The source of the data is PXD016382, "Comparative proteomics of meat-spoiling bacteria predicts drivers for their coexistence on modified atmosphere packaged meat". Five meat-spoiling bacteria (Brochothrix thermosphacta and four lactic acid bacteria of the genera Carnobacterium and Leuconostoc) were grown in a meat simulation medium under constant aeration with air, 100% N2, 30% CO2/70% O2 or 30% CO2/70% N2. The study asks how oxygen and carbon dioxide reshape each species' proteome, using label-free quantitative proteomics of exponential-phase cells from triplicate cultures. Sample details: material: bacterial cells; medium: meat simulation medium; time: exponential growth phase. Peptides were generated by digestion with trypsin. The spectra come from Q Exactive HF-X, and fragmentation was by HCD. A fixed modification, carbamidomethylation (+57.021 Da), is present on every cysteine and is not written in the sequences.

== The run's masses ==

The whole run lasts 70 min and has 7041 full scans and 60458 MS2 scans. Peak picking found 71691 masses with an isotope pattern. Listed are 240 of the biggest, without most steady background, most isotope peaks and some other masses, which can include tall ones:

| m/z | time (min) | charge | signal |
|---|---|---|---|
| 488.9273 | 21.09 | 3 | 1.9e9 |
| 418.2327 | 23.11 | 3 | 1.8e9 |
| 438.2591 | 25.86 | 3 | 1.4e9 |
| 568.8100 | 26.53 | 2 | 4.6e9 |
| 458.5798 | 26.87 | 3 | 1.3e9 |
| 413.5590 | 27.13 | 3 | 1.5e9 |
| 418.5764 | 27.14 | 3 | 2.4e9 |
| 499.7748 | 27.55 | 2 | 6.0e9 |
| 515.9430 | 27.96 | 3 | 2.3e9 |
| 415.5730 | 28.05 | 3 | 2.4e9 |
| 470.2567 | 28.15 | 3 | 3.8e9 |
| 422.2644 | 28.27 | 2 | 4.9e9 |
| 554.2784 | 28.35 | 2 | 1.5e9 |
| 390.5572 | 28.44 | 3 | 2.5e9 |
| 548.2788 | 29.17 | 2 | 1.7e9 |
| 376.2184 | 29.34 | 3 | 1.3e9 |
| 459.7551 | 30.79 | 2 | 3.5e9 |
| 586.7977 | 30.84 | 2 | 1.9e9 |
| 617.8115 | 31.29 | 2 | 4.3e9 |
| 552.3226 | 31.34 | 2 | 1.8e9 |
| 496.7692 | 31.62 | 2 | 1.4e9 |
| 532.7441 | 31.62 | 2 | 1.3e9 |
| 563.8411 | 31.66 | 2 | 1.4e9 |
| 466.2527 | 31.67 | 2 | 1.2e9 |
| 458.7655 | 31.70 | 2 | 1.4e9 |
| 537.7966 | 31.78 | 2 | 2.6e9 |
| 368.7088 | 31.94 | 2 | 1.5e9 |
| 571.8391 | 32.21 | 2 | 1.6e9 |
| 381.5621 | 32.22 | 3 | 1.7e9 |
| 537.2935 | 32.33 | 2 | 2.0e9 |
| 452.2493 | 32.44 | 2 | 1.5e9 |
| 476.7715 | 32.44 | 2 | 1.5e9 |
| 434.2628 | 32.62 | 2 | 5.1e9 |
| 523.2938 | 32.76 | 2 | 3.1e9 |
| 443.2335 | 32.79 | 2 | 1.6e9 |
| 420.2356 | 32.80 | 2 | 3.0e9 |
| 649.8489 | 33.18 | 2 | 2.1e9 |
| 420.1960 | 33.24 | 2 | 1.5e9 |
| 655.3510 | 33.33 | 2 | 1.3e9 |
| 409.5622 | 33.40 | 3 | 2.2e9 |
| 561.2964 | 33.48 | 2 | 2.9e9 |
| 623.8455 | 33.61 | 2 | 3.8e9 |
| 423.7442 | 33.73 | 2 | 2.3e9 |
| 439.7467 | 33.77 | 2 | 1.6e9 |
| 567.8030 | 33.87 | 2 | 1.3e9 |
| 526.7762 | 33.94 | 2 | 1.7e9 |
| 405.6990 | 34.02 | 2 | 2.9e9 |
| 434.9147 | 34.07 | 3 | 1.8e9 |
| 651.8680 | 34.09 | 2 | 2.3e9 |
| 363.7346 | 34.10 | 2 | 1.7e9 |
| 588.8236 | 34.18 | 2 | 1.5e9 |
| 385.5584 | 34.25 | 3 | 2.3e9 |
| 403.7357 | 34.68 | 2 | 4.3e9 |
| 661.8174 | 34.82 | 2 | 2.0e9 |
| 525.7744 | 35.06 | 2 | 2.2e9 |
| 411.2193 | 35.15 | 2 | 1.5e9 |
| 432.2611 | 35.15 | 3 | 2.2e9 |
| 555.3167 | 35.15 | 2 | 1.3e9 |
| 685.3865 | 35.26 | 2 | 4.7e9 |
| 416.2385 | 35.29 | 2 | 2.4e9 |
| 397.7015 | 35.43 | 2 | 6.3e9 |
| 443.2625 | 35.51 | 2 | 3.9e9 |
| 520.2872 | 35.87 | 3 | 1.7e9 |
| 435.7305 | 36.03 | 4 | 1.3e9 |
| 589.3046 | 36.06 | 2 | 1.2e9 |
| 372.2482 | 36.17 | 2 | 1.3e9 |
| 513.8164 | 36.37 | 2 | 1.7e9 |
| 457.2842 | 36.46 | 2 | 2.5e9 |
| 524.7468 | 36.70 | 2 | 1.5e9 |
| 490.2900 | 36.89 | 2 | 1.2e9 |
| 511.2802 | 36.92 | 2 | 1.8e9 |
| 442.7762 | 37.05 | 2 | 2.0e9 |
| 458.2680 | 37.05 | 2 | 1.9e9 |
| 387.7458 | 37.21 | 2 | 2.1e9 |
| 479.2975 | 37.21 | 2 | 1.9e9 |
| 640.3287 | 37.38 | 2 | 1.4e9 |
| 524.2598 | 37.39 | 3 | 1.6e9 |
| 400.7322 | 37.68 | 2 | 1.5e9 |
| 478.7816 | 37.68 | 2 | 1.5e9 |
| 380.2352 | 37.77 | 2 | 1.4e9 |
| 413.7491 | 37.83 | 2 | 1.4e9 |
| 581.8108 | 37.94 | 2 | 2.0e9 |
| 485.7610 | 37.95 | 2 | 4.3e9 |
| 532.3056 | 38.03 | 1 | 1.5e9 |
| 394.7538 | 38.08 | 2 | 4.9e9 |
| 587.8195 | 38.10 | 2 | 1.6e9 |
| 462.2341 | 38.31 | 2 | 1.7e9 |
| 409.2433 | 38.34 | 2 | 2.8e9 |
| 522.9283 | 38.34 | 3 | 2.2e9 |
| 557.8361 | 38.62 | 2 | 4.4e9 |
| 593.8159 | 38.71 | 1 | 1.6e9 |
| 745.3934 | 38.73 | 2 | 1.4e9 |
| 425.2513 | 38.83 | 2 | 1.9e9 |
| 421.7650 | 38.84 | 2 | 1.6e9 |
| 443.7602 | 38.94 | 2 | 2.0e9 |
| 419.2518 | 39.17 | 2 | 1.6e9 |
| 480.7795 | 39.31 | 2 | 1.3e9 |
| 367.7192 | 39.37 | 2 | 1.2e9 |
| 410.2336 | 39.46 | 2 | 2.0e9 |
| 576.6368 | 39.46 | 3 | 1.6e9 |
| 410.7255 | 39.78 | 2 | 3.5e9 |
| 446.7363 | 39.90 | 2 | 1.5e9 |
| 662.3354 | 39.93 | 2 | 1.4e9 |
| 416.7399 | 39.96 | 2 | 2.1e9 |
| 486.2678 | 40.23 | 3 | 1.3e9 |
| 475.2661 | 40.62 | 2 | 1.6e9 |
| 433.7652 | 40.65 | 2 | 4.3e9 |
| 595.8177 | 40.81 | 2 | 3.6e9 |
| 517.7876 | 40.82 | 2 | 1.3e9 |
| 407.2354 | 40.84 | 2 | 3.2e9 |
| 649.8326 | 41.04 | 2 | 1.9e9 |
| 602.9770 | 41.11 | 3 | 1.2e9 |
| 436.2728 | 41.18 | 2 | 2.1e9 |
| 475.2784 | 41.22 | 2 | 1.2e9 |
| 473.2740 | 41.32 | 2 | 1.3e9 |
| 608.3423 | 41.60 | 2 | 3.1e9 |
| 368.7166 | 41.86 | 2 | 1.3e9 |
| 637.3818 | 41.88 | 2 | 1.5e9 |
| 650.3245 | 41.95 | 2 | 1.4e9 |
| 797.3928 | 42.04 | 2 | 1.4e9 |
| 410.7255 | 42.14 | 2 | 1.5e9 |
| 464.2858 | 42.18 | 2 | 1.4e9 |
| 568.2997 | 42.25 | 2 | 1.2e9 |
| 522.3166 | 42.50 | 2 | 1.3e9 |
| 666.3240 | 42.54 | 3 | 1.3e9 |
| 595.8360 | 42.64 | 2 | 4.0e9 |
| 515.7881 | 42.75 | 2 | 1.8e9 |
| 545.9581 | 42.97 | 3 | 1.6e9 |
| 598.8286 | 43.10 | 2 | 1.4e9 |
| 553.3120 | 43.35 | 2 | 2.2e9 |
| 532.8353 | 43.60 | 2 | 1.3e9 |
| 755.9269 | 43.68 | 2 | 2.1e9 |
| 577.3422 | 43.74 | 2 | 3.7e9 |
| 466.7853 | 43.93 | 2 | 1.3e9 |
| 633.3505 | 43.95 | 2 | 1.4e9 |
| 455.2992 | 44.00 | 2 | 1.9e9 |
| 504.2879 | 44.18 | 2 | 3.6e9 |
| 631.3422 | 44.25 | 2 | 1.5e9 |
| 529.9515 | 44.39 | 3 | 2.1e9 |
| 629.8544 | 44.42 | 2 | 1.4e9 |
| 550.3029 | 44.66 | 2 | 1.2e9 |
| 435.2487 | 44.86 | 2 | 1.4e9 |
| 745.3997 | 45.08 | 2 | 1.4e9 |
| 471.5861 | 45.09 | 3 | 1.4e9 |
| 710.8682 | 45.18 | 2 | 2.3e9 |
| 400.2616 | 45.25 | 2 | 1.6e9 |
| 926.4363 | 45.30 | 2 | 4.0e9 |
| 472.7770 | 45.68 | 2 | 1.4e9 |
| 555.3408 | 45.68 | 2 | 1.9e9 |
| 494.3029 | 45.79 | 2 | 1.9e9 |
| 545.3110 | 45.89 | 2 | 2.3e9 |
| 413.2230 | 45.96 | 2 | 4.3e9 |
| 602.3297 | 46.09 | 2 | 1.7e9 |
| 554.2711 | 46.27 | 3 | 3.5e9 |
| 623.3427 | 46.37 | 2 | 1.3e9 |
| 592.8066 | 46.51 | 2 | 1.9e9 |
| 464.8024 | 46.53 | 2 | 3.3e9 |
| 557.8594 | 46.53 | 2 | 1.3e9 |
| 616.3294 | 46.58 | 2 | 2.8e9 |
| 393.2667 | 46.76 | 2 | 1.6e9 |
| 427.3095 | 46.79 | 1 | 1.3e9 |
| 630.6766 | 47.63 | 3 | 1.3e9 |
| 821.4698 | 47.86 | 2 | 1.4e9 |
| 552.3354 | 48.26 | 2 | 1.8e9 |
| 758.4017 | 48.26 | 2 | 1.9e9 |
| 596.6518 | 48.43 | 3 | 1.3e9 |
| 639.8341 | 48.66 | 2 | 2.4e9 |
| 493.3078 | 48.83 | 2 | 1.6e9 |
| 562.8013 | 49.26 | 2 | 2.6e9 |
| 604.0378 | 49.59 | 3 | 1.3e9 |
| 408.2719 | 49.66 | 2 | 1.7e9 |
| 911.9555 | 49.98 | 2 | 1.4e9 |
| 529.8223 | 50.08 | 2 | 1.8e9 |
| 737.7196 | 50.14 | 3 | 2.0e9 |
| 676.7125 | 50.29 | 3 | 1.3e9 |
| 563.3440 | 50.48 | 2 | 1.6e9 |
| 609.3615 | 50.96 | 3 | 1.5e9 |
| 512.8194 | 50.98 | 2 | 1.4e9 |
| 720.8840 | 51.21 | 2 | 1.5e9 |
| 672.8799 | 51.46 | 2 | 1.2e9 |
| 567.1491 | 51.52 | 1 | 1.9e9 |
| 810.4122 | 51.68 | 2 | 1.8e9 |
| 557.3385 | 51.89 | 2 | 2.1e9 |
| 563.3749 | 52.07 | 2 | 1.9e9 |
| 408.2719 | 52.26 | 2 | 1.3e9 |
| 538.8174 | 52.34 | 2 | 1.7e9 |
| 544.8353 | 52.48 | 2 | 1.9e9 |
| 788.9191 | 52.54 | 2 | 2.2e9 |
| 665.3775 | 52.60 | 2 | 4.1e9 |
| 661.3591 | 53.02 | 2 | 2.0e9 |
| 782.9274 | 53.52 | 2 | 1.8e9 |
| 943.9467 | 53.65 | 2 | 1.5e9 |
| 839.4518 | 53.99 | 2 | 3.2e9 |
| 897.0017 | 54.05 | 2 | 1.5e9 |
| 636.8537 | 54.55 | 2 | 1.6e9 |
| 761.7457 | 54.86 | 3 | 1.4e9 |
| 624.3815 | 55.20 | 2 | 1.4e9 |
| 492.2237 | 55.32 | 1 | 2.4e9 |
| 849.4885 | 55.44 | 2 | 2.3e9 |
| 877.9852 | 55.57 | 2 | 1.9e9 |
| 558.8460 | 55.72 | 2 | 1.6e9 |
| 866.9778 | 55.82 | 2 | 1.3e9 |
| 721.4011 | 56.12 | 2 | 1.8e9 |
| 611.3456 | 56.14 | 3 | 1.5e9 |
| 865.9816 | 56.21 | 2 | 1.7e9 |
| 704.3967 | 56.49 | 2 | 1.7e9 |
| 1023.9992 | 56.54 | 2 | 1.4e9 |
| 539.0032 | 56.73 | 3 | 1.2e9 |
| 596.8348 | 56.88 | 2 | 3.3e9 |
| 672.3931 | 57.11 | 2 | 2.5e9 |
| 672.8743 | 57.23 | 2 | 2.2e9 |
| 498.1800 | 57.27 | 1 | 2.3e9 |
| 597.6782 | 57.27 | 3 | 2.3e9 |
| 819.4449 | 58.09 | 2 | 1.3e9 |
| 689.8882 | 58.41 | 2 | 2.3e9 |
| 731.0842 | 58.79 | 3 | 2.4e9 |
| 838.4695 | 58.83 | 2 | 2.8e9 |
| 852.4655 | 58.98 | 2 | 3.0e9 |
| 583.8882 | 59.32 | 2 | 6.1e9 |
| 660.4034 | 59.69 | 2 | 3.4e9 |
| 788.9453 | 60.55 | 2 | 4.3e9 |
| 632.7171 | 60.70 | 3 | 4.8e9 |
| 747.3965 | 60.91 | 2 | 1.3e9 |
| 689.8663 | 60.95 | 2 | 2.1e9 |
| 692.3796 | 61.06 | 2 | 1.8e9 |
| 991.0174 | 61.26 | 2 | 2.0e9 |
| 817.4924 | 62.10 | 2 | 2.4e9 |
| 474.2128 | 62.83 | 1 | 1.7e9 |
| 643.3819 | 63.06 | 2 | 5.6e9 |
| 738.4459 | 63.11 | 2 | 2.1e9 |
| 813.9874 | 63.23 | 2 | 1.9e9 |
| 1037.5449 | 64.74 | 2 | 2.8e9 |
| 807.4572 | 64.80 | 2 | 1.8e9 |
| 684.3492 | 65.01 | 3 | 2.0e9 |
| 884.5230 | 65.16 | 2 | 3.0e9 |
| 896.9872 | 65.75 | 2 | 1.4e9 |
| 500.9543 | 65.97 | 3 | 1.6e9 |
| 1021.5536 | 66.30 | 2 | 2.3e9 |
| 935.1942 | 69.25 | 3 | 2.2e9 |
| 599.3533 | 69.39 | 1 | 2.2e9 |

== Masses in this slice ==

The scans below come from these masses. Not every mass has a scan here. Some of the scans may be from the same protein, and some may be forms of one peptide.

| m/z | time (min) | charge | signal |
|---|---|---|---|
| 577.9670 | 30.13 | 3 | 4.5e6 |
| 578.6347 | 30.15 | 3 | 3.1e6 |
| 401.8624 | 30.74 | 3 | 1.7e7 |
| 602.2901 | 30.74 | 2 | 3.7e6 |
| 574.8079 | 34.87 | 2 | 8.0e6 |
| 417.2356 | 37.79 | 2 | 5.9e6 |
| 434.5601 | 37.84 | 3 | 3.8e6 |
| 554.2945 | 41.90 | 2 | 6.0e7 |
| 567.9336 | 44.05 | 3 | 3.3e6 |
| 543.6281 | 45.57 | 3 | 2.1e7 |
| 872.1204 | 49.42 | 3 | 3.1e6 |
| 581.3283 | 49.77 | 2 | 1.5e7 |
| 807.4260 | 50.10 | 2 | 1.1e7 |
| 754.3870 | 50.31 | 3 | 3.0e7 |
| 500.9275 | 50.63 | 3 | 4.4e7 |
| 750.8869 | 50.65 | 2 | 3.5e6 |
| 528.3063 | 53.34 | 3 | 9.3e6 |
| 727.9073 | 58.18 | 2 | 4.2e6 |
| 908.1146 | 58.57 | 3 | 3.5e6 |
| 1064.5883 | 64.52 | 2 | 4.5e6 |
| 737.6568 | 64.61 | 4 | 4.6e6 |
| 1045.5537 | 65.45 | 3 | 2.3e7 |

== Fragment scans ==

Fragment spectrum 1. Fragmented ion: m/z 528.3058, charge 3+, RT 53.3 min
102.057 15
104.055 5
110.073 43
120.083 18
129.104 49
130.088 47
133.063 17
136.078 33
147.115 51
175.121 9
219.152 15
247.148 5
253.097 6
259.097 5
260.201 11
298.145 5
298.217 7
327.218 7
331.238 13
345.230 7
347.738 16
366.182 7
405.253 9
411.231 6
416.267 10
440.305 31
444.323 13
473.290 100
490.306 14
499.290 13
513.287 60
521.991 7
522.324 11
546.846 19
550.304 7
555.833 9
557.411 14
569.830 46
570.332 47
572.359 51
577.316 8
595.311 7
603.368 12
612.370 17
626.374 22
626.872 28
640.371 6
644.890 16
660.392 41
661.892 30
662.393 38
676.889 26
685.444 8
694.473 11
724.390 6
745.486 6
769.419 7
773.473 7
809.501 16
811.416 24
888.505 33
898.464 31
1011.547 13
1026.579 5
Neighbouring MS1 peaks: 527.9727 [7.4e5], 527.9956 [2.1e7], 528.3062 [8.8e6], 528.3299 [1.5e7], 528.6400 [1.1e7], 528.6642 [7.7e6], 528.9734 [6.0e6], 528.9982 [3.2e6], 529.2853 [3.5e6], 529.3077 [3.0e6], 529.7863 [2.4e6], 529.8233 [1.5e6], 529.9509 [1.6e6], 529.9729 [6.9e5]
Assignments: 175.121 is y1; 345.230 is y3; 416.267 is y4; 473.290 is y5; 572.359 is y6; 685.444 is y7; 640.371 is b6; 769.419 is b7; 898.464 is b8; 1011.547 is b9; 102.057 is immonium E
Peptide: KTPEAIEEIVGAAVR
Reliability: 0.99
Lower-ranked matches: none
Likely also present: RVALYGIDHLIALK [z=3] - 147.115 is y1; 260.201 is y2; 327.218 is b3; 331.238 is y3; 440.305 is b4; 444.323 is y4; 557.411 is y5; 603.368 is b5; 660.392 is b6; 694.473 is y6; 773.473 is b7; 809.501 is y7; 888.505 is b8

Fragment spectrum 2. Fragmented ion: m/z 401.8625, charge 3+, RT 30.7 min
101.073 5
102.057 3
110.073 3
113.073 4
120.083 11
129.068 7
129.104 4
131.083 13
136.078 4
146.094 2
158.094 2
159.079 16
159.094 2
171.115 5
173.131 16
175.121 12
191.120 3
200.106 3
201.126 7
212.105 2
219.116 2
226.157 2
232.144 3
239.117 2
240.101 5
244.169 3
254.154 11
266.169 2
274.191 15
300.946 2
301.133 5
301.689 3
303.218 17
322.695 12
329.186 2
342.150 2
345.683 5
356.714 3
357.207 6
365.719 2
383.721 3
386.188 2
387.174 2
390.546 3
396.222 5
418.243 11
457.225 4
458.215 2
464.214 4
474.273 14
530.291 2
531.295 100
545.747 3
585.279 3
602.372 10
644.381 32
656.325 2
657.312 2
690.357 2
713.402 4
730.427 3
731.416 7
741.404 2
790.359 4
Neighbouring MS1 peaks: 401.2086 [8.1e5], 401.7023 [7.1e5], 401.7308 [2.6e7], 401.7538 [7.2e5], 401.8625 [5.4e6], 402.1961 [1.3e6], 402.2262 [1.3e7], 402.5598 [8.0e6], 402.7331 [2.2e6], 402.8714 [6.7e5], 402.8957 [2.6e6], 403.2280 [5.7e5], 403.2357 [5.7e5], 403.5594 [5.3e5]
Assignments: 175.121 is y1; 232.144 is y2; 790.359 is y6; 464.214 is y7^2; 545.747 is y8^2; 657.312 is b5; 158.094 is y1-NH3; 387.174 is y6-NH3^2; 102.057 is immonium E; 110.073 is immonium H; 136.078 is immonium Y; 159.094 is immonium W
Peptide: IYHNEEWGR
Reliability: 0.90
Lower-ranked matches: none

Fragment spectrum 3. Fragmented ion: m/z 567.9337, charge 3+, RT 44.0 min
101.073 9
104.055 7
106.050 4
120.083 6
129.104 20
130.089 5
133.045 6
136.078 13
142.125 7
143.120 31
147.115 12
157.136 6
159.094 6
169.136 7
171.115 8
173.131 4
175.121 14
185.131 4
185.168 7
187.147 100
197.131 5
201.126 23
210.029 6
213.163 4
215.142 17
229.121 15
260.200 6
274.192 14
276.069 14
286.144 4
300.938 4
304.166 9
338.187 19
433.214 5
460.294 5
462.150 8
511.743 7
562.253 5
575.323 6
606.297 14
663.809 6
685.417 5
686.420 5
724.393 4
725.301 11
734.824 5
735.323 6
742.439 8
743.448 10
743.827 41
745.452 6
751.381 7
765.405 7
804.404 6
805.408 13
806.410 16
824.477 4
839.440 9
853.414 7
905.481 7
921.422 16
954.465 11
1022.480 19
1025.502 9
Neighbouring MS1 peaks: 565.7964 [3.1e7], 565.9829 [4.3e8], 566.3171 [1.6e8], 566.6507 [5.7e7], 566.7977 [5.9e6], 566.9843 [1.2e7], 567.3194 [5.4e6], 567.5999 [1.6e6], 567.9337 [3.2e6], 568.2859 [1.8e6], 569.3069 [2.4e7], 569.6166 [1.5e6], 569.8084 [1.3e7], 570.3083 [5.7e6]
Assignments: 175.121 is y1; 304.166 is y2; 433.214 is y3; 562.253 is y4; 853.414 is y6; 954.465 is y7; 1025.502 is y8; 606.297 is y9^2; 663.809 is y10^2; 743.827 is y11^2; 215.142 is b2; 734.824 is y11-H2O^2; 197.131 is b2-H2O; 187.147 is a2; 462.150 is int. CDW; 133.045 is immonium C(cam); 136.078 is immonium Y; 159.094 is immonium W; 735.323 is y11-H2O^2 M+1
Peptide: TICDWATKYEEER selected as M+1
Reliability: 0.99
Lower-ranked matches: none

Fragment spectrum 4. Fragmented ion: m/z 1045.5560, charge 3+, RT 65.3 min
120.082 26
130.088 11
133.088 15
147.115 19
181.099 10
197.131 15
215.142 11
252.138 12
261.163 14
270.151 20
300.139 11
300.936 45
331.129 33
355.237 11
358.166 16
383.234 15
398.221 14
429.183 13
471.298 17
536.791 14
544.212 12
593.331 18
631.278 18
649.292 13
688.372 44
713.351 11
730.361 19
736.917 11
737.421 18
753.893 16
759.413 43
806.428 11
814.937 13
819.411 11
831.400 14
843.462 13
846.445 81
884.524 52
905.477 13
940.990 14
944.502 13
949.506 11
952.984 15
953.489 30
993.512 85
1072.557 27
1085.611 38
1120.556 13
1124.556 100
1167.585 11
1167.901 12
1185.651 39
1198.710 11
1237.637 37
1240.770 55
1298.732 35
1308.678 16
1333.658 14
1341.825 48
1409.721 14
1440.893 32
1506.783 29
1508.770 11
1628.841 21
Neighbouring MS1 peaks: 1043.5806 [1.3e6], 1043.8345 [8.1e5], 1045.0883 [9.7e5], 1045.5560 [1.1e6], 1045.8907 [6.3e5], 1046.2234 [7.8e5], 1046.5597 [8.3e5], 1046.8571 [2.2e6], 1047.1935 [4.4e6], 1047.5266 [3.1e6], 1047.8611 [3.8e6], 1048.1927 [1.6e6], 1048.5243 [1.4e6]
Assignments: 147.115 is y1; 688.372 is y6; 759.413 is y7; 846.445 is y8; 993.512 is y9; 1124.556 is y10; 1237.637 is y11; 1308.678 is y12; 1409.721 is y13; 1506.783 is y14; 753.893 is y14^2; 261.163 is b2; 398.221 is b3; 843.462 is b7; 944.502 is b8; 1072.557 is b9; 536.791 is b9^2; 1185.651 is b10; 593.331 is b10^2; 1298.732 is b11; 1628.841 is b14; 814.937 is b14^2; 949.506 is b17^2; 130.088 is y1-NH3; 713.351 is b6-NH3; 806.428 is b14-NH3^2; 905.477 is b16-NH3^2; 940.990 is b17-NH3^2; 197.131 is int. LT-H2O; 215.142 is int. LT; 331.129 is int. TND; 355.237 is int. QLI; 383.234 is int. PTAI; 120.082 is immonium F
Peptide: FIHFGQLTQLITNDPTAIMFSAGNEQLK
Reliability: 0.99
Lower-ranked matches: none

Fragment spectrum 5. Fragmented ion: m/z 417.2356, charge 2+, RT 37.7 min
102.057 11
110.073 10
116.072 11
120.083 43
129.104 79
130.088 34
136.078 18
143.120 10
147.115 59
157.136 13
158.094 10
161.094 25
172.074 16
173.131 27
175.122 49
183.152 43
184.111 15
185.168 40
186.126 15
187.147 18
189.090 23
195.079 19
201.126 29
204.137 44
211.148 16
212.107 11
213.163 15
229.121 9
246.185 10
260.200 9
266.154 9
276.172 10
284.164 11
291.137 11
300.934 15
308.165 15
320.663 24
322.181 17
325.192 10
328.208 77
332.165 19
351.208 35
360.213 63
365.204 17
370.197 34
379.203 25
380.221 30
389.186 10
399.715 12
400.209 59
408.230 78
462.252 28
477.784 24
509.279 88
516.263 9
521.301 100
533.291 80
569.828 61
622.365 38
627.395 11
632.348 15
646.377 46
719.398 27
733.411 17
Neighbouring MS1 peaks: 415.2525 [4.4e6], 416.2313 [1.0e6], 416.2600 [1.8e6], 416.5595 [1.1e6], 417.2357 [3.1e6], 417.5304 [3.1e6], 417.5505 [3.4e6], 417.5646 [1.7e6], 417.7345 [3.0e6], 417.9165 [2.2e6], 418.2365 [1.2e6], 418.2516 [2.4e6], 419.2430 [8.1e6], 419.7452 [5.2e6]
Assignments: 147.115 is y1; 509.279 is y4; 622.365 is y5; 360.213 is y6^2; 212.107 is b2; 325.192 is b3; 129.104 is y1-H2O; 130.088 is y1-NH3; 351.208 is y6-H2O^2; 195.079 is b2-NH3; 308.165 is b3-NH3; 184.111 is a2; 408.230 is p-H2O^2; 120.083 is immonium F
Peptide: NPLNTFK
Reliability: 0.90
Lower-ranked matches: none

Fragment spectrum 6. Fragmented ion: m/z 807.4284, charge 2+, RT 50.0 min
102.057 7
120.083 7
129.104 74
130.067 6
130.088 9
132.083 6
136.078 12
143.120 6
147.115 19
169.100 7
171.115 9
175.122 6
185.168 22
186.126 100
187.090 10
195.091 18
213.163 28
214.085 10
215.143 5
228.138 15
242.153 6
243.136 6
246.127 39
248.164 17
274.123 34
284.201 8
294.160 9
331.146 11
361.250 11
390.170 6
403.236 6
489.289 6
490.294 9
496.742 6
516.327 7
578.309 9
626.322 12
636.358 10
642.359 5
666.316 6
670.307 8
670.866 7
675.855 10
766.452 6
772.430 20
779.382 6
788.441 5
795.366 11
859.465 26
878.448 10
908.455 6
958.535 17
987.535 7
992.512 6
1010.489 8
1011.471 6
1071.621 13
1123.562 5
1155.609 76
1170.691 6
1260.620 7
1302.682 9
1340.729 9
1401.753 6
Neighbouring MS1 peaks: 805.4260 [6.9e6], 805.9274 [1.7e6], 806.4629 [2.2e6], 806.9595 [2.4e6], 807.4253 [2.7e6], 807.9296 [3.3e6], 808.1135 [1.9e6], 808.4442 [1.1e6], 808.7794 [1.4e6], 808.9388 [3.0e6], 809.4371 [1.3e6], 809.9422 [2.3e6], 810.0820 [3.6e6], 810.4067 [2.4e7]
Assignments: 147.115 is y1; 248.164 is y2; 361.250 is y3; 490.294 is y4; 766.452 is y6; 1155.609 is y9; 578.309 is y9^2; 642.359 is y10^2; 1340.729 is y11; 670.866 is y11^2; 274.123 is b2; 331.146 is b3; 1011.471 is b8; 129.104 is y1-H2O; 130.088 is y1-NH3; 246.127 is a2; 390.170 is int. PYE; 795.366 is int. PYEYLE; 102.057 is immonium E; 136.078 is immonium Y
Peptide: SWGKPYEYLELTK
Reliability: 0.99
Lower-ranked matches: none
Likely also present: GHVGATM(+15.99)PGSVLQVLVSPGDKVEK [z=3] - 195.091 is b2; 294.160 is b3; 670.307 is b7; 772.430 is y7; 859.465 is y8; 958.535 is y9; 1010.489 is b11; 1071.621 is y10; 1170.691 is y11

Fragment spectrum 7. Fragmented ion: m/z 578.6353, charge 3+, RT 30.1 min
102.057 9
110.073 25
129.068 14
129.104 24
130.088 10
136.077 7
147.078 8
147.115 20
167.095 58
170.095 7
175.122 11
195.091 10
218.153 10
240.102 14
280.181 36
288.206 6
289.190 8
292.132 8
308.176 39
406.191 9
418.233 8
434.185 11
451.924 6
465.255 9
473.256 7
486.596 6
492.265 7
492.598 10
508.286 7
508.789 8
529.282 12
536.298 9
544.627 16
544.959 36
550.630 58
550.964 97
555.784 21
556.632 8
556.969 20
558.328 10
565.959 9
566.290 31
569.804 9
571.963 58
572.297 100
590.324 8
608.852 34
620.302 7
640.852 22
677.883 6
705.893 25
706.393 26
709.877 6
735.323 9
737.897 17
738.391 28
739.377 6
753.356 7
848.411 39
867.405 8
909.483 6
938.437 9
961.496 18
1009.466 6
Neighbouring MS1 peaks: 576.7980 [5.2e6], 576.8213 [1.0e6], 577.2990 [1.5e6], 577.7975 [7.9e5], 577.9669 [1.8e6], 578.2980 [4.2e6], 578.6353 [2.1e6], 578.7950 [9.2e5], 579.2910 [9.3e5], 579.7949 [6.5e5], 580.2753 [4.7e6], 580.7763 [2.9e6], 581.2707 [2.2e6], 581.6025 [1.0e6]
Assignments: 175.122 is y1; 590.324 is y10^2; 640.852 is y11^2; 737.897 is y13^2; 240.102 is b2-H2O; 434.185 is b4-H2O; 102.057 is a1; 571.963 is p-H2O^3; 110.073 is immonium H; 136.077 is immonium Y; 572.297 is p-H2O^3 M+1
Peptide: EQGHTVM(+15.99)IATGRPYR selected as M+2
Reliability: 0.40
Lower-ranked matches: none

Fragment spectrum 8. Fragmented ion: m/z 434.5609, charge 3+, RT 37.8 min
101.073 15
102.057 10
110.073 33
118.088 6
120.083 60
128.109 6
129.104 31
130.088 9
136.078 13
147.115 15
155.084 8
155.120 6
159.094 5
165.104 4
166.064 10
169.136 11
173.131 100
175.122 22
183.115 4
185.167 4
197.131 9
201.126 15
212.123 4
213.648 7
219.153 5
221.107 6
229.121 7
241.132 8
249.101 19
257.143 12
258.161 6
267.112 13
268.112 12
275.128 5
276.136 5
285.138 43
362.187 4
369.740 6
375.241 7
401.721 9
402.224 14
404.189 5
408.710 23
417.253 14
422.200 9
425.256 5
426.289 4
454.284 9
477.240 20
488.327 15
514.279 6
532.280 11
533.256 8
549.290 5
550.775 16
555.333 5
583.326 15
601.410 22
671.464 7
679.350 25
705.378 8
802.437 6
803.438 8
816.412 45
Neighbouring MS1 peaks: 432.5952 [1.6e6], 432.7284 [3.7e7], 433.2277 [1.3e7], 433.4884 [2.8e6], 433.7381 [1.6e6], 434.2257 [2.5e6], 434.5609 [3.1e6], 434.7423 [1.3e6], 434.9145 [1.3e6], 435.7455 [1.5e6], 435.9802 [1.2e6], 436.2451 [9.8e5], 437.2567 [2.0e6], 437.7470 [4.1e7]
Assignments: 175.122 is y1; 417.253 is y3; 532.280 is y4; 679.350 is y5; 816.412 is y6; 408.710 is y6^2; 477.240 is y7^2; 550.775 is y8^2; 201.126 is b2; 183.115 is b2-H2O; 173.131 is a2; 229.121 is int. DI; 257.143 is int. FH-CO; 275.128 is int. HH; 285.138 is int. FH; 422.200 is int. FHH; 102.057 is immonium E; 110.073 is immonium H; 120.083 is immonium F
Peptide: TVFHHFDIER selected as M+1
Reliability: 0.99
Lower-ranked matches: none

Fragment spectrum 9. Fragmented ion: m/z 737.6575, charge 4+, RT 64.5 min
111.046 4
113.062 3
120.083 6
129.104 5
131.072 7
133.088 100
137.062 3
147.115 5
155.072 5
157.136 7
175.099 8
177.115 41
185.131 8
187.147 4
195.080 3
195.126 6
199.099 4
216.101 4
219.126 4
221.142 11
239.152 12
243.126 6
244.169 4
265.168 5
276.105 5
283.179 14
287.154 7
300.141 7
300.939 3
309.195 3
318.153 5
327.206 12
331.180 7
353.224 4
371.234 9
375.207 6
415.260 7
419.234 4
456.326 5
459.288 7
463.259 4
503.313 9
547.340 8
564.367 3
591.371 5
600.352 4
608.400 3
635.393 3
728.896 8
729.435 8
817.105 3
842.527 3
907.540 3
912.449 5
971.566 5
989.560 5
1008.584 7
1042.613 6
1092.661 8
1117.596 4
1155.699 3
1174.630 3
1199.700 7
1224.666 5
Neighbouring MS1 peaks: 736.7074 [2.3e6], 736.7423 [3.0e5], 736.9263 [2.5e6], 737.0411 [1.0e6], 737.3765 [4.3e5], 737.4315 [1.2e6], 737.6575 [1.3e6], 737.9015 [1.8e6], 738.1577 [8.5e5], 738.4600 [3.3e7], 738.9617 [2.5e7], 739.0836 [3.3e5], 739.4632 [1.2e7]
Assignments: 147.115 is y1; 907.540 is y7; 1008.584 is y8; 1117.596 is y19^2; 1224.666 is y21^2; 185.131 is b2; 600.352 is b6; 129.104 is y1-H2O; 157.136 is a2; 120.083 is immonium F
Peptide: IANTVTLSNEEHGIAQFLTEYLNLKK selected as M+1
Reliability: 0.60
Lower-ranked matches: none

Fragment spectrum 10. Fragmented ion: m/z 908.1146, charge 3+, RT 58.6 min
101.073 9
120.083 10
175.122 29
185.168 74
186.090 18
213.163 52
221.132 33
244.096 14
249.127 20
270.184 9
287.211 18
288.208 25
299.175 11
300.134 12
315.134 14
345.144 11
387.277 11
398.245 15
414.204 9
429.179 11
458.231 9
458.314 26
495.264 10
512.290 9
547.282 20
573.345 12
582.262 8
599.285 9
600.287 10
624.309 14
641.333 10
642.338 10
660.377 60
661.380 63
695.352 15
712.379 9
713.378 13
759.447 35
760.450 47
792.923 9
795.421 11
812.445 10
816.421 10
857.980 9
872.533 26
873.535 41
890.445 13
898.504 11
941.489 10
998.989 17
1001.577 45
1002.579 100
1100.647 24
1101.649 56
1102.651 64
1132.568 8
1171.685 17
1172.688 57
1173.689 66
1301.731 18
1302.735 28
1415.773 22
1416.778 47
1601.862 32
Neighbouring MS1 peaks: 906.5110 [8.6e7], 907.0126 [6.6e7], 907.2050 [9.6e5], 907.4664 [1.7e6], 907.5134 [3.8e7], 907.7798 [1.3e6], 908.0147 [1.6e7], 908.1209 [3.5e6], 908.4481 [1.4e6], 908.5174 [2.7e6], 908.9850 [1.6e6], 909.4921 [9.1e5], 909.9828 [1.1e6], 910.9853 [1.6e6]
Assignments: 547.282 is y5; 998.989 is y17^2; 249.127 is b2; 221.132 is a2; 120.083 is immonium F
Peptide: TFFTEVPMINHWETINDVPSESK selected as M+1
Reliability: 0.35
Lower-ranked matches: none

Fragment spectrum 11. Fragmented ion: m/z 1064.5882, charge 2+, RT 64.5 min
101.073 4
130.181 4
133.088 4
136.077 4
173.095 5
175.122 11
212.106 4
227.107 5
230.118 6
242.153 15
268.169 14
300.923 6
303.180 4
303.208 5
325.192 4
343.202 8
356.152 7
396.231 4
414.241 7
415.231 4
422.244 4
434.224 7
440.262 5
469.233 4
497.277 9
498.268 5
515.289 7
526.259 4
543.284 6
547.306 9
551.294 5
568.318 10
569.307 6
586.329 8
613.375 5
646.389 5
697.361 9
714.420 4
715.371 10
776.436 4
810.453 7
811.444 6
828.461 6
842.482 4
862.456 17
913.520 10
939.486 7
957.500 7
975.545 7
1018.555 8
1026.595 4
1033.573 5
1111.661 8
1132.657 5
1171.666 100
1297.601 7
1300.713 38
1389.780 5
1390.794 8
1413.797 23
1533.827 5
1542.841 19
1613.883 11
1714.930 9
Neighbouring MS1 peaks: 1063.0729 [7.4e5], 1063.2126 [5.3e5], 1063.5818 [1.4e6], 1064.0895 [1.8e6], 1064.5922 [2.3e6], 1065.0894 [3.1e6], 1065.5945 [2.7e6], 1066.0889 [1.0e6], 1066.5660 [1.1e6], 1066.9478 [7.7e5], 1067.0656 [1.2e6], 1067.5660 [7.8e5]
Assignments: 175.122 is y1; 303.180 is y2; 434.224 is y3; 547.306 is y4; 862.456 is y7; 975.545 is y8; 1171.666 is y10; 1300.713 is y11; 1413.797 is y12; 1542.841 is y13; 1613.883 is y14; 1714.930 is y15; 173.095 is b2; 414.241 is b4; 515.289 is b5; 586.329 is b6; 715.371 is b7; 828.461 is b8; 957.500 is b9; 268.169 is b3-H2O; 396.231 is b4-H2O; 497.277 is b5-H2O; 498.268 is b5-NH3; 568.318 is b6-H2O; 569.307 is b6-NH3; 697.361 is b7-H2O; 810.453 is b8-H2O; 939.486 is b9-H2O; 212.106 is int. QT-H2O; 227.107 is int. EP; 230.118 is int. QT; 242.153 is int. LQ; 325.192 is int. TLQ-H2O; 343.202 is int. TLQ; 469.233 is int. ELEP; 101.073 is immonium Q
Peptide: ATLQTAELEPVISEVLMQR
Reliability: 0.99
Lower-ranked matches: none

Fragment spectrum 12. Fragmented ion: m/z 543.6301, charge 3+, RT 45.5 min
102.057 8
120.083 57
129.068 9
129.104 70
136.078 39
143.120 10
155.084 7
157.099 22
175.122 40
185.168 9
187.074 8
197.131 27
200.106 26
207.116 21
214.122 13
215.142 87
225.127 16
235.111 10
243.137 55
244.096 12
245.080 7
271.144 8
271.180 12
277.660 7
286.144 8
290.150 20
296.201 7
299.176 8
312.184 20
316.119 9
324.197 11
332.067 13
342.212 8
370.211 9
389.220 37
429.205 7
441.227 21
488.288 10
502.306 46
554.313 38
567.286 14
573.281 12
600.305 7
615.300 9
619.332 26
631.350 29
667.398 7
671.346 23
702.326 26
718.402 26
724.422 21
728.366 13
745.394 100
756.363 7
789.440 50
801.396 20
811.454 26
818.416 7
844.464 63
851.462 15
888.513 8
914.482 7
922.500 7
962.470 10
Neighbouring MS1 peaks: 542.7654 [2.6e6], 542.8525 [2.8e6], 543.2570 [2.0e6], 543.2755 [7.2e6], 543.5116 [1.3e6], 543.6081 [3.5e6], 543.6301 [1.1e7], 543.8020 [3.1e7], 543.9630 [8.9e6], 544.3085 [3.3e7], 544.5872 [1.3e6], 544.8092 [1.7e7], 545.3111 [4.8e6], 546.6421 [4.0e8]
Assignments: 175.122 is y1; 312.184 is y2; 441.227 is y3; 554.313 is y4; 277.660 is y4^2; 667.398 is y5; 724.422 is y6; 811.454 is y7; 600.305 is b5; 671.346 is b6; 818.416 is b7; 962.470 is b9; 801.396 is b7-NH3; 102.057 is immonium E; 120.083 is immonium F
Peptide: KQLDDAFSGIIEHR
Reliability: 0.90
Lower-ranked matches: none
Likely also present: AGAVAVMALER [z=2] - 129.068 is b2; 200.106 is b3; 299.176 is b4; 370.211 is b5; 488.288 is y4; 619.332 is y5; 718.402 is y6; 789.440 is y7; 888.513 is y8

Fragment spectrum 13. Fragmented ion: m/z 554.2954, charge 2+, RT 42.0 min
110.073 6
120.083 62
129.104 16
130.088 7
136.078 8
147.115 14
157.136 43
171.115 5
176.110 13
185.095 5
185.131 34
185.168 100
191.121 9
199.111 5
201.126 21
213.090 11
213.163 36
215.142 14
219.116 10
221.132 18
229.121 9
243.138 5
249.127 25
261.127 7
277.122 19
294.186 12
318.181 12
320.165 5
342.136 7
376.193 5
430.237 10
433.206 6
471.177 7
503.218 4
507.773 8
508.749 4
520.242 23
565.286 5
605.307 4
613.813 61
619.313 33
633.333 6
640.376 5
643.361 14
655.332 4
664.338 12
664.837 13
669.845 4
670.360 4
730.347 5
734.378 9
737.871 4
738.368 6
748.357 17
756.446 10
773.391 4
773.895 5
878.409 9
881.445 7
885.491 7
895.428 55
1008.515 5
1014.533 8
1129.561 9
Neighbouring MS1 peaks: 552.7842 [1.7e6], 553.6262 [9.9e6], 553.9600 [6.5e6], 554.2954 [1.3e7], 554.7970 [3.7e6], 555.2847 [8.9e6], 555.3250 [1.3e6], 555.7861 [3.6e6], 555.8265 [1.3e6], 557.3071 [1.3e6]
Assignments: 147.115 is y1; 318.181 is y3; 433.206 is y4; 520.242 is y5; 619.313 is y6; 748.357 is y7; 895.428 is y8; 1008.515 is y9; 213.163 is b2; 129.104 is y1-H2O; 130.088 is y1-NH3; 503.218 is y5-NH3; 730.347 is y7-H2O; 878.409 is y8-NH3; 185.168 is a2; 249.127 is int. FE-CO; 277.122 is int. FE; 120.083 is immonium F
Peptide: VIFEVSDNGK
Reliability: 0.99
Lower-ranked matches: none
Likely also present: DLFTATNEAK [z=2] - 229.121 is b2; 376.193 is b3; 633.333 is y6; 734.378 is y7; 881.445 is y8

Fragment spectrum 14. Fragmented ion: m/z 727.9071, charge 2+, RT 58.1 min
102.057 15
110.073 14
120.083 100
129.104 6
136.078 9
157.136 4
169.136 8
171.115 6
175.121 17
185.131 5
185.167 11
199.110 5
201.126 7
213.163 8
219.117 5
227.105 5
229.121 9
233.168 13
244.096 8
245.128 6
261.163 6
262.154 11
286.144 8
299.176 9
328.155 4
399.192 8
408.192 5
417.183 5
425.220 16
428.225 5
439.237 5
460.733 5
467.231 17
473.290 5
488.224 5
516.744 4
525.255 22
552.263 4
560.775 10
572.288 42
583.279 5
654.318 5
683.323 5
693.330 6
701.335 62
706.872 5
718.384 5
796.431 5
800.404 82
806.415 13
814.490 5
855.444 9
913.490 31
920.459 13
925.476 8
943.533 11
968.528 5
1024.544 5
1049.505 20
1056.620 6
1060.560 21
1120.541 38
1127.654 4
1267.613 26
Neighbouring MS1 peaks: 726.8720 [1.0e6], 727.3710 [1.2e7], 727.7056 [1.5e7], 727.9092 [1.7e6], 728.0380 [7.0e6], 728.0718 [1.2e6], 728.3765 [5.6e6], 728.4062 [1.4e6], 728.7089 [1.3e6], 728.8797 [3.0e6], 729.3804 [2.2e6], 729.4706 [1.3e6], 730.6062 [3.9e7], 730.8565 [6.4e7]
Assignments: 175.121 is y1; 473.290 is y5; 814.490 is y8; 943.533 is y9; 1056.620 is y10; 1127.654 is y11; 199.110 is b2; 328.155 is b3; 399.192 is b4; 171.115 is a2; 102.057 is immonium E
Peptide: TPEAIEEIVGAAVR
Reliability: 0.90
Lower-ranked matches: none
Likely also present: SELHPEINEAFIVEFYSR [z=3] - 262.154 is y2; 425.220 is y3; 467.231 is b4; 572.288 is y4; 693.330 is b6; 701.335 is y5; 800.404 is y6; 806.415 is b7; 913.490 is y7; 920.459 is b8; 1049.505 is b9; 1060.560 is y8; 1120.541 is b10; 1267.613 is b11

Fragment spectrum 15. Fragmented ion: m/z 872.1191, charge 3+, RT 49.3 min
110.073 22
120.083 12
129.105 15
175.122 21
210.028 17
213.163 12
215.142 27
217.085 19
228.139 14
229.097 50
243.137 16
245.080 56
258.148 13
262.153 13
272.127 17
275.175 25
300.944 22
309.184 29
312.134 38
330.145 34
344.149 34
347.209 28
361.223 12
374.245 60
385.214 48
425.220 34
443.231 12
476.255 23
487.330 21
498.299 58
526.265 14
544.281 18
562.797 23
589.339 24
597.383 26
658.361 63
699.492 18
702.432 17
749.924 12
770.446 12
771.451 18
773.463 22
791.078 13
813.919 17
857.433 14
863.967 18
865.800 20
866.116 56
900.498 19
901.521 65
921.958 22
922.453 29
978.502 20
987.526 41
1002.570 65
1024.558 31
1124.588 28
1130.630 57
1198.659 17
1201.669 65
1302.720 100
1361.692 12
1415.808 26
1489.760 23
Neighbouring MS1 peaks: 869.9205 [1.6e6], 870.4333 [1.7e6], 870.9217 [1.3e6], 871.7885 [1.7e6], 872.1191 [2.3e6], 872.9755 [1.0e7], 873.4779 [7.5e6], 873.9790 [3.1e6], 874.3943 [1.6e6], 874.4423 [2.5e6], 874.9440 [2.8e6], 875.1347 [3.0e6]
Assignments: 175.122 is y1; 347.209 is y3; 658.361 is y6; 771.451 is y7; 900.498 is y8; 987.526 is y9; 1124.588 is y10; 562.797 is y10^2; 791.078 is y20^3; 243.137 is b2; 1361.692 is b11; 1489.760 is b12; 813.919 is b13^2; 857.433 is b14^2; 921.958 is b15^2; 978.502 is b16^2; 544.281 is y5-NH3; 215.142 is a2; 866.116 is p-NH3^3; 110.073 is immonium H; 120.083 is immonium F; 922.453 is b15^2 M+1
Peptide: LETLFRPFNNEQHSEIPVDATR selected as M+1
Reliability: 0.90
Lower-ranked matches: none

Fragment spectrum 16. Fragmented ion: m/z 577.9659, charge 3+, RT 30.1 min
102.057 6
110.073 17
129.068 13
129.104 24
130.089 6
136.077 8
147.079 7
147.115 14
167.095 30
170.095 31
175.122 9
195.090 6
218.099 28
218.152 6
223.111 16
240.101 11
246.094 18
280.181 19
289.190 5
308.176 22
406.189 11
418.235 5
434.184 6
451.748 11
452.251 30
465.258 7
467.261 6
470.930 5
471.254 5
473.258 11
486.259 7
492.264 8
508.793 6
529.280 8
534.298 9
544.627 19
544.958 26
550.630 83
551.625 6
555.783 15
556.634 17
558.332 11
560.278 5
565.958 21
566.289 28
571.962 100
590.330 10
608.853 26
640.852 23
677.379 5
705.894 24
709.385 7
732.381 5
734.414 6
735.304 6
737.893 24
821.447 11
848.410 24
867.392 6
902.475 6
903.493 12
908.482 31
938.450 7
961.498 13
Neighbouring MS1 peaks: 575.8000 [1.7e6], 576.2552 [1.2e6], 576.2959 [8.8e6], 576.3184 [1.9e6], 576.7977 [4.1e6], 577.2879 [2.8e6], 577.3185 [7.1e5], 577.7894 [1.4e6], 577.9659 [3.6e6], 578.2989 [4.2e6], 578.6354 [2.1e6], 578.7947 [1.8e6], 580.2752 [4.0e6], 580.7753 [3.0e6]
Assignments: 175.122 is y1; 590.330 is y10^2; 640.852 is y11^2; 709.385 is y12^2; 473.258 is y12^3; 737.893 is y13^2; 492.264 is y13^3; 732.381 is y6-NH3; 558.332 is y10-CH4SO^2; 608.853 is y11-CH4SO^2; 705.894 is y13-CH4SO^2; 240.101 is b2-H2O; 434.184 is b4-H2O; 102.057 is a1; 556.634 is p-CH4SO^3; 571.962 is p-H2O^3; 110.073 is immonium H; 136.077 is immonium Y
Peptide: EQGHTVM(+15.99)IATGRPYR
Reliability: 0.90
Lower-ranked matches: none
Likely also present: NMSSTVSNSVK [z=2] - 147.115 is y1; 246.094 is b2; 534.298 is y5; 734.414 is y7; 821.447 is y8; 908.482 is y9

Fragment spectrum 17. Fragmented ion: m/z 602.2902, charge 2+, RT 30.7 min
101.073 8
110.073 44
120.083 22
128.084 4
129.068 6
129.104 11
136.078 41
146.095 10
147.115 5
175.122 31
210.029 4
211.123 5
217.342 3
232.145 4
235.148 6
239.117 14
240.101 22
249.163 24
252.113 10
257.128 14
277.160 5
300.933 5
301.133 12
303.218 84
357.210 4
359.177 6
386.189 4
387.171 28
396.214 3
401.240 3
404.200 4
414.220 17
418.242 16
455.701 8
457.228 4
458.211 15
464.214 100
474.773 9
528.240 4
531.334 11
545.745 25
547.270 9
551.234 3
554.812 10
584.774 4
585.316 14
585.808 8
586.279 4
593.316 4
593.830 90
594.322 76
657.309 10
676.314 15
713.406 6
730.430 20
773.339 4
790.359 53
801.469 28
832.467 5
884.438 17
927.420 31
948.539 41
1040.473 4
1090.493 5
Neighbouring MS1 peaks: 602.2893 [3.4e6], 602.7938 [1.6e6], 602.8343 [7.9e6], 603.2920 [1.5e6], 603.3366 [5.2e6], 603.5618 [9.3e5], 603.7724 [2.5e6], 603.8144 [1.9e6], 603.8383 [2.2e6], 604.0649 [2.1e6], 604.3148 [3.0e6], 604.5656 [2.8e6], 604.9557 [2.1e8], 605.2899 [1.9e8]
The same neutral mass as scan 2, in a different charge state and at about the same time. Shared peaks include that scan's b5, y1, y2, y6, y7^2 and y8^2.
Assignments: 175.122 is y1; 232.145 is y2; 547.270 is y4; 676.314 is y5; 790.359 is y6; 927.420 is y7; 464.214 is y7^2; 1090.493 is y8; 545.745 is y8^2; 277.160 is b2; 414.220 is b3; 657.309 is b5; 773.339 is y6-NH3; 387.171 is y6-NH3^2; 455.701 is y7-NH3^2; 249.163 is a2; 110.073 is immonium H; 136.078 is immonium Y
Peptide: IYHNEEWGR
Reliability: 0.99
Lower-ranked matches: none
Likely also present: QQFAQAIDKR [z=2] - 257.128 is b2; 303.218 is y2; 404.200 is b3; 531.334 is y4; 730.430 is y6; 801.469 is y7; 948.539 is y8

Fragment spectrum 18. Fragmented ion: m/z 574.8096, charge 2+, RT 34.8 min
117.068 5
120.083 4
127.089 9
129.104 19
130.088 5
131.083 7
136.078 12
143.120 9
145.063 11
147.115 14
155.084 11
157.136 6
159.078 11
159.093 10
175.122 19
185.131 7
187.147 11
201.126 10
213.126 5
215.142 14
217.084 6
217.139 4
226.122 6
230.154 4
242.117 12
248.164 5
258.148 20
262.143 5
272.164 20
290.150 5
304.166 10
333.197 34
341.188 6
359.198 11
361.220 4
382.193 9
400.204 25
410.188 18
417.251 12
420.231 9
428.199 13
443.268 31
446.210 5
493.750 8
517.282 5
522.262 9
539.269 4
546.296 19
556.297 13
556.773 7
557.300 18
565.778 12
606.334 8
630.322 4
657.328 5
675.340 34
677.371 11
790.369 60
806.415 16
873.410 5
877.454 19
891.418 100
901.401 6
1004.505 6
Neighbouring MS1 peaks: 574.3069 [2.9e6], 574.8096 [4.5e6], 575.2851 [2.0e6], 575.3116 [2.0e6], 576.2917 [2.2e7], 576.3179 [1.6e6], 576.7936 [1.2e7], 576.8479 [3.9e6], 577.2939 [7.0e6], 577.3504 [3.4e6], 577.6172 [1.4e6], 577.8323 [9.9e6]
Assignments: 147.115 is y1; 443.268 is y4; 606.334 is y5; 677.371 is y6; 806.415 is y7; 877.454 is y8; 159.078 is b2; 272.164 is b3; 129.104 is y1-H2O; 130.088 is y1-NH3; 201.126 is y2-NH3; 131.083 is a2; 136.078 is immonium Y
Peptide: SALAEAYPQAK
Reliability: 0.99
Lower-ranked matches: none

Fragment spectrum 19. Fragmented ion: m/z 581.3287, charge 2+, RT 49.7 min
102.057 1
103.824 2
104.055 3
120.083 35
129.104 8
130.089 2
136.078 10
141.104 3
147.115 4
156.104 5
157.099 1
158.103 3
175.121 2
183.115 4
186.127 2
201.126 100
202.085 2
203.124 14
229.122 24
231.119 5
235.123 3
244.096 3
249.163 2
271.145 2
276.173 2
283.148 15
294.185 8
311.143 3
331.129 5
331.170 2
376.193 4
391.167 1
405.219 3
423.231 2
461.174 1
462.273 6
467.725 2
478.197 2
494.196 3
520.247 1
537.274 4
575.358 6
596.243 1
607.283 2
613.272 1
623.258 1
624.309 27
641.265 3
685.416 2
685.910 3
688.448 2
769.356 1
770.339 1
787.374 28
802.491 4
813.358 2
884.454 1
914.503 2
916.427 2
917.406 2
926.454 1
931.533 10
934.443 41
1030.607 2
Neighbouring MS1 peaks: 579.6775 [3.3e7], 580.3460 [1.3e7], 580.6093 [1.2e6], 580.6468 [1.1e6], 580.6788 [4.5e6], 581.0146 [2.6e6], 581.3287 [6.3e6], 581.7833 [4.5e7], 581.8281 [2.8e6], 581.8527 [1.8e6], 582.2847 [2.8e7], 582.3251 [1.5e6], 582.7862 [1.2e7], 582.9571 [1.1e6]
Assignments: 175.121 is y1; 276.173 is y2; 462.273 is y4; 575.358 is y5; 688.448 is y6; 802.491 is y7; 931.533 is y8; 1030.607 is y9; 231.119 is b2; 914.503 is y8-NH3; 203.124 is a2; 102.057 is immonium E; 104.055 is immonium M
Peptide: MVENLLSVTR
Reliability: 0.90
Lower-ranked matches: none
Likely also present: DIFYSNEFK [z=2] - 147.115 is y1; 229.122 is b2; 294.185 is y2; 376.193 is b3; 423.231 is y3; 537.274 is y4; 624.309 is y5; 787.374 is y6; 934.443 is y7

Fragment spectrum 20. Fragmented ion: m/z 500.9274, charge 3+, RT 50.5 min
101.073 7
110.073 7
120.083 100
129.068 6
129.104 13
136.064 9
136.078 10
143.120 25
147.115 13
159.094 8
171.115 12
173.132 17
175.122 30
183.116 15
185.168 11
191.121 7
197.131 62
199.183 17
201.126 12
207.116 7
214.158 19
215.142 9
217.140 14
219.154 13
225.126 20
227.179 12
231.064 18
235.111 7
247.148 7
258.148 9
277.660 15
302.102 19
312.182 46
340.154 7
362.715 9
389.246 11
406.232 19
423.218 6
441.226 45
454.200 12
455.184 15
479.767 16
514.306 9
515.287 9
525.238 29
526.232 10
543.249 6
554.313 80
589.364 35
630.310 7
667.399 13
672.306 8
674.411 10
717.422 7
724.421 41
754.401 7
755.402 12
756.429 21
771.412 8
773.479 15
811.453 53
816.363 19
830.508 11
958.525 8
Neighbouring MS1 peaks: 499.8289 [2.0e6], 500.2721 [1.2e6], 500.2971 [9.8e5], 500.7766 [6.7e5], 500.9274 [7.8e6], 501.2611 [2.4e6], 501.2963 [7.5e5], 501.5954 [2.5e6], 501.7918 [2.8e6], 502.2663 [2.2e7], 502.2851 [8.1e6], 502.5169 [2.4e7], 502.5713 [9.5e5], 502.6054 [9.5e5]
Relative to scan 12, the neutral mass is about 128.11 Da lighter. Recurring here: that scan's y1, y2, y3, y4, y4^2, y5, y6 and y7. Shifted by that mass: scan 12's b6 to 543.249 (b5 here).
Assignments: 175.122 is y1; 312.182 is y2; 441.226 is y3; 554.313 is y4; 277.660 is y4^2; 667.399 is y5; 724.421 is y6; 362.715 is y6^2; 811.453 is y7; 406.232 is y7^2; 958.525 is y8; 479.767 is y8^2; 515.287 is y9^2; 630.310 is y11^2; 543.249 is b5; 423.218 is y3-H2O; 225.126 is b2-NH3; 340.154 is b3-NH3; 454.200 is b4-H2O; 455.184 is b4-NH3; 525.238 is b5-H2O; 672.306 is b6-H2O; 816.363 is b8-H2O; 101.073 is a1; 214.158 is a2; 143.120 is int. GI-CO; 171.115 is int. GI; 199.183 is int. II-CO; 207.116 is int. FS-CO; 227.179 is int. II; 231.064 is int. DD; 235.111 is int. FS; 258.148 is int. SGI; 302.102 is int. DDA; 110.073 is immonium H; 120.083 is immonium F
Peptide: QLDDAFSGIIEHR
Reliability: 0.99
Lower-ranked matches: none

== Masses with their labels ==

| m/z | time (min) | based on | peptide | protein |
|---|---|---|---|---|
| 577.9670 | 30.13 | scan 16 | EQGHTVM(+15.99)IATGRPYR | ribZC |
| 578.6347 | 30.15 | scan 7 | EQGHTVM(+15.99)IATGRPYR selected as M+2 (only a guess) | ribZC, if the peptide is right |
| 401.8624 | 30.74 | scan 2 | IYHNEEWGR | tag |
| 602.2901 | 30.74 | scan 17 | IYHNEEWGR | tag |
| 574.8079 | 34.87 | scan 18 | SALAEAYPQAK | prmC |
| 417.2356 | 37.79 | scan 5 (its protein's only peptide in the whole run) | NPLNTFK | Cellobiose phosphorylase (A0AAW8R793) (rests on one peptide) |
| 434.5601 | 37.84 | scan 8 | TVFHHFDIER selected as M+1 | tag |
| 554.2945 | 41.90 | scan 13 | VIFEVSDNGK | kdpD |
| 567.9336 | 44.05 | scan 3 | TICDWATKYEEER selected as M+1 | tag |
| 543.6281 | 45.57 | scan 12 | KQLDDAFSGIIEHR | ribZC |
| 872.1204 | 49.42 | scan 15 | LETLFRPFNNEQHSEIPVDATR selected as M+1 | kdpD |
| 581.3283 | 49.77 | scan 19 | MVENLLSVTR | kdpD |
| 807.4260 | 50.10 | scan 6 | SWGKPYEYLELTK | ribZC |
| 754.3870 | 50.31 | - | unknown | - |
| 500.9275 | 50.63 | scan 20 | QLDDAFSGIIEHR | ribZC |
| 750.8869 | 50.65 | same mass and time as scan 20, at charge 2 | QLDDAFSGIIEHR | ribZC |
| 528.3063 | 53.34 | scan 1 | KTPEAIEEIVGAAVR | kdpD |
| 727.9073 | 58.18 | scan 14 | TPEAIEEIVGAAVR | kdpD |
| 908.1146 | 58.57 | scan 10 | TFFTEVPMINHWETINDVPSESK selected as M+1 (only a guess) | tag, if the peptide is right |
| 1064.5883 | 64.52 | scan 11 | ATLQTAELEPVISEVLMQR | prmC |
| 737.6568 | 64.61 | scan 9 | IANTVTLSNEEHGIAQFLTEYLNLKK selected as M+1 (uncertain) | ribZC, if the peptide is right |
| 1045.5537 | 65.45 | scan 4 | FIHFGQLTQLITNDPTAIMFSAGNEQLK | ribZC |

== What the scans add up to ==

- Scans 1, 13, 14, 15 and 19: 5 peptides of histidine kinase (kdpD, A0A1D2KNF9). These scans cover residues 723-732, 742-756, 816-825 and 832-853 of its 895 residues.
- Scans 2, 3, 8 and 17: 3 peptides of 3-methyl-adenine DNA glycosylase I, constitutive (tag, A0A1D2K642). These scans cover residues 2-23 and 59-68 of its 188 residues. Scan 10 may belong here too.
- Scans 4, 6, 12, 16 and 20: 5 peptides of 5-amino-6-ribitylamino-2,4(1H, 3H)-pyrimidinedione 5'-phosphate phosphatase (Promiscuous) (ribZC, A0A1D2KYN2). These scans cover residues 34-48, 134-161 and 165-191 of its 276 residues. Scans 7 and 9 may belong here too.
- Scans 11 and 18: 2 peptides of Release factor glutamine methyltransferase (prmC, A0A1D2LSR5). These scans cover residues 12-30 and 252-262 of its 280 residues.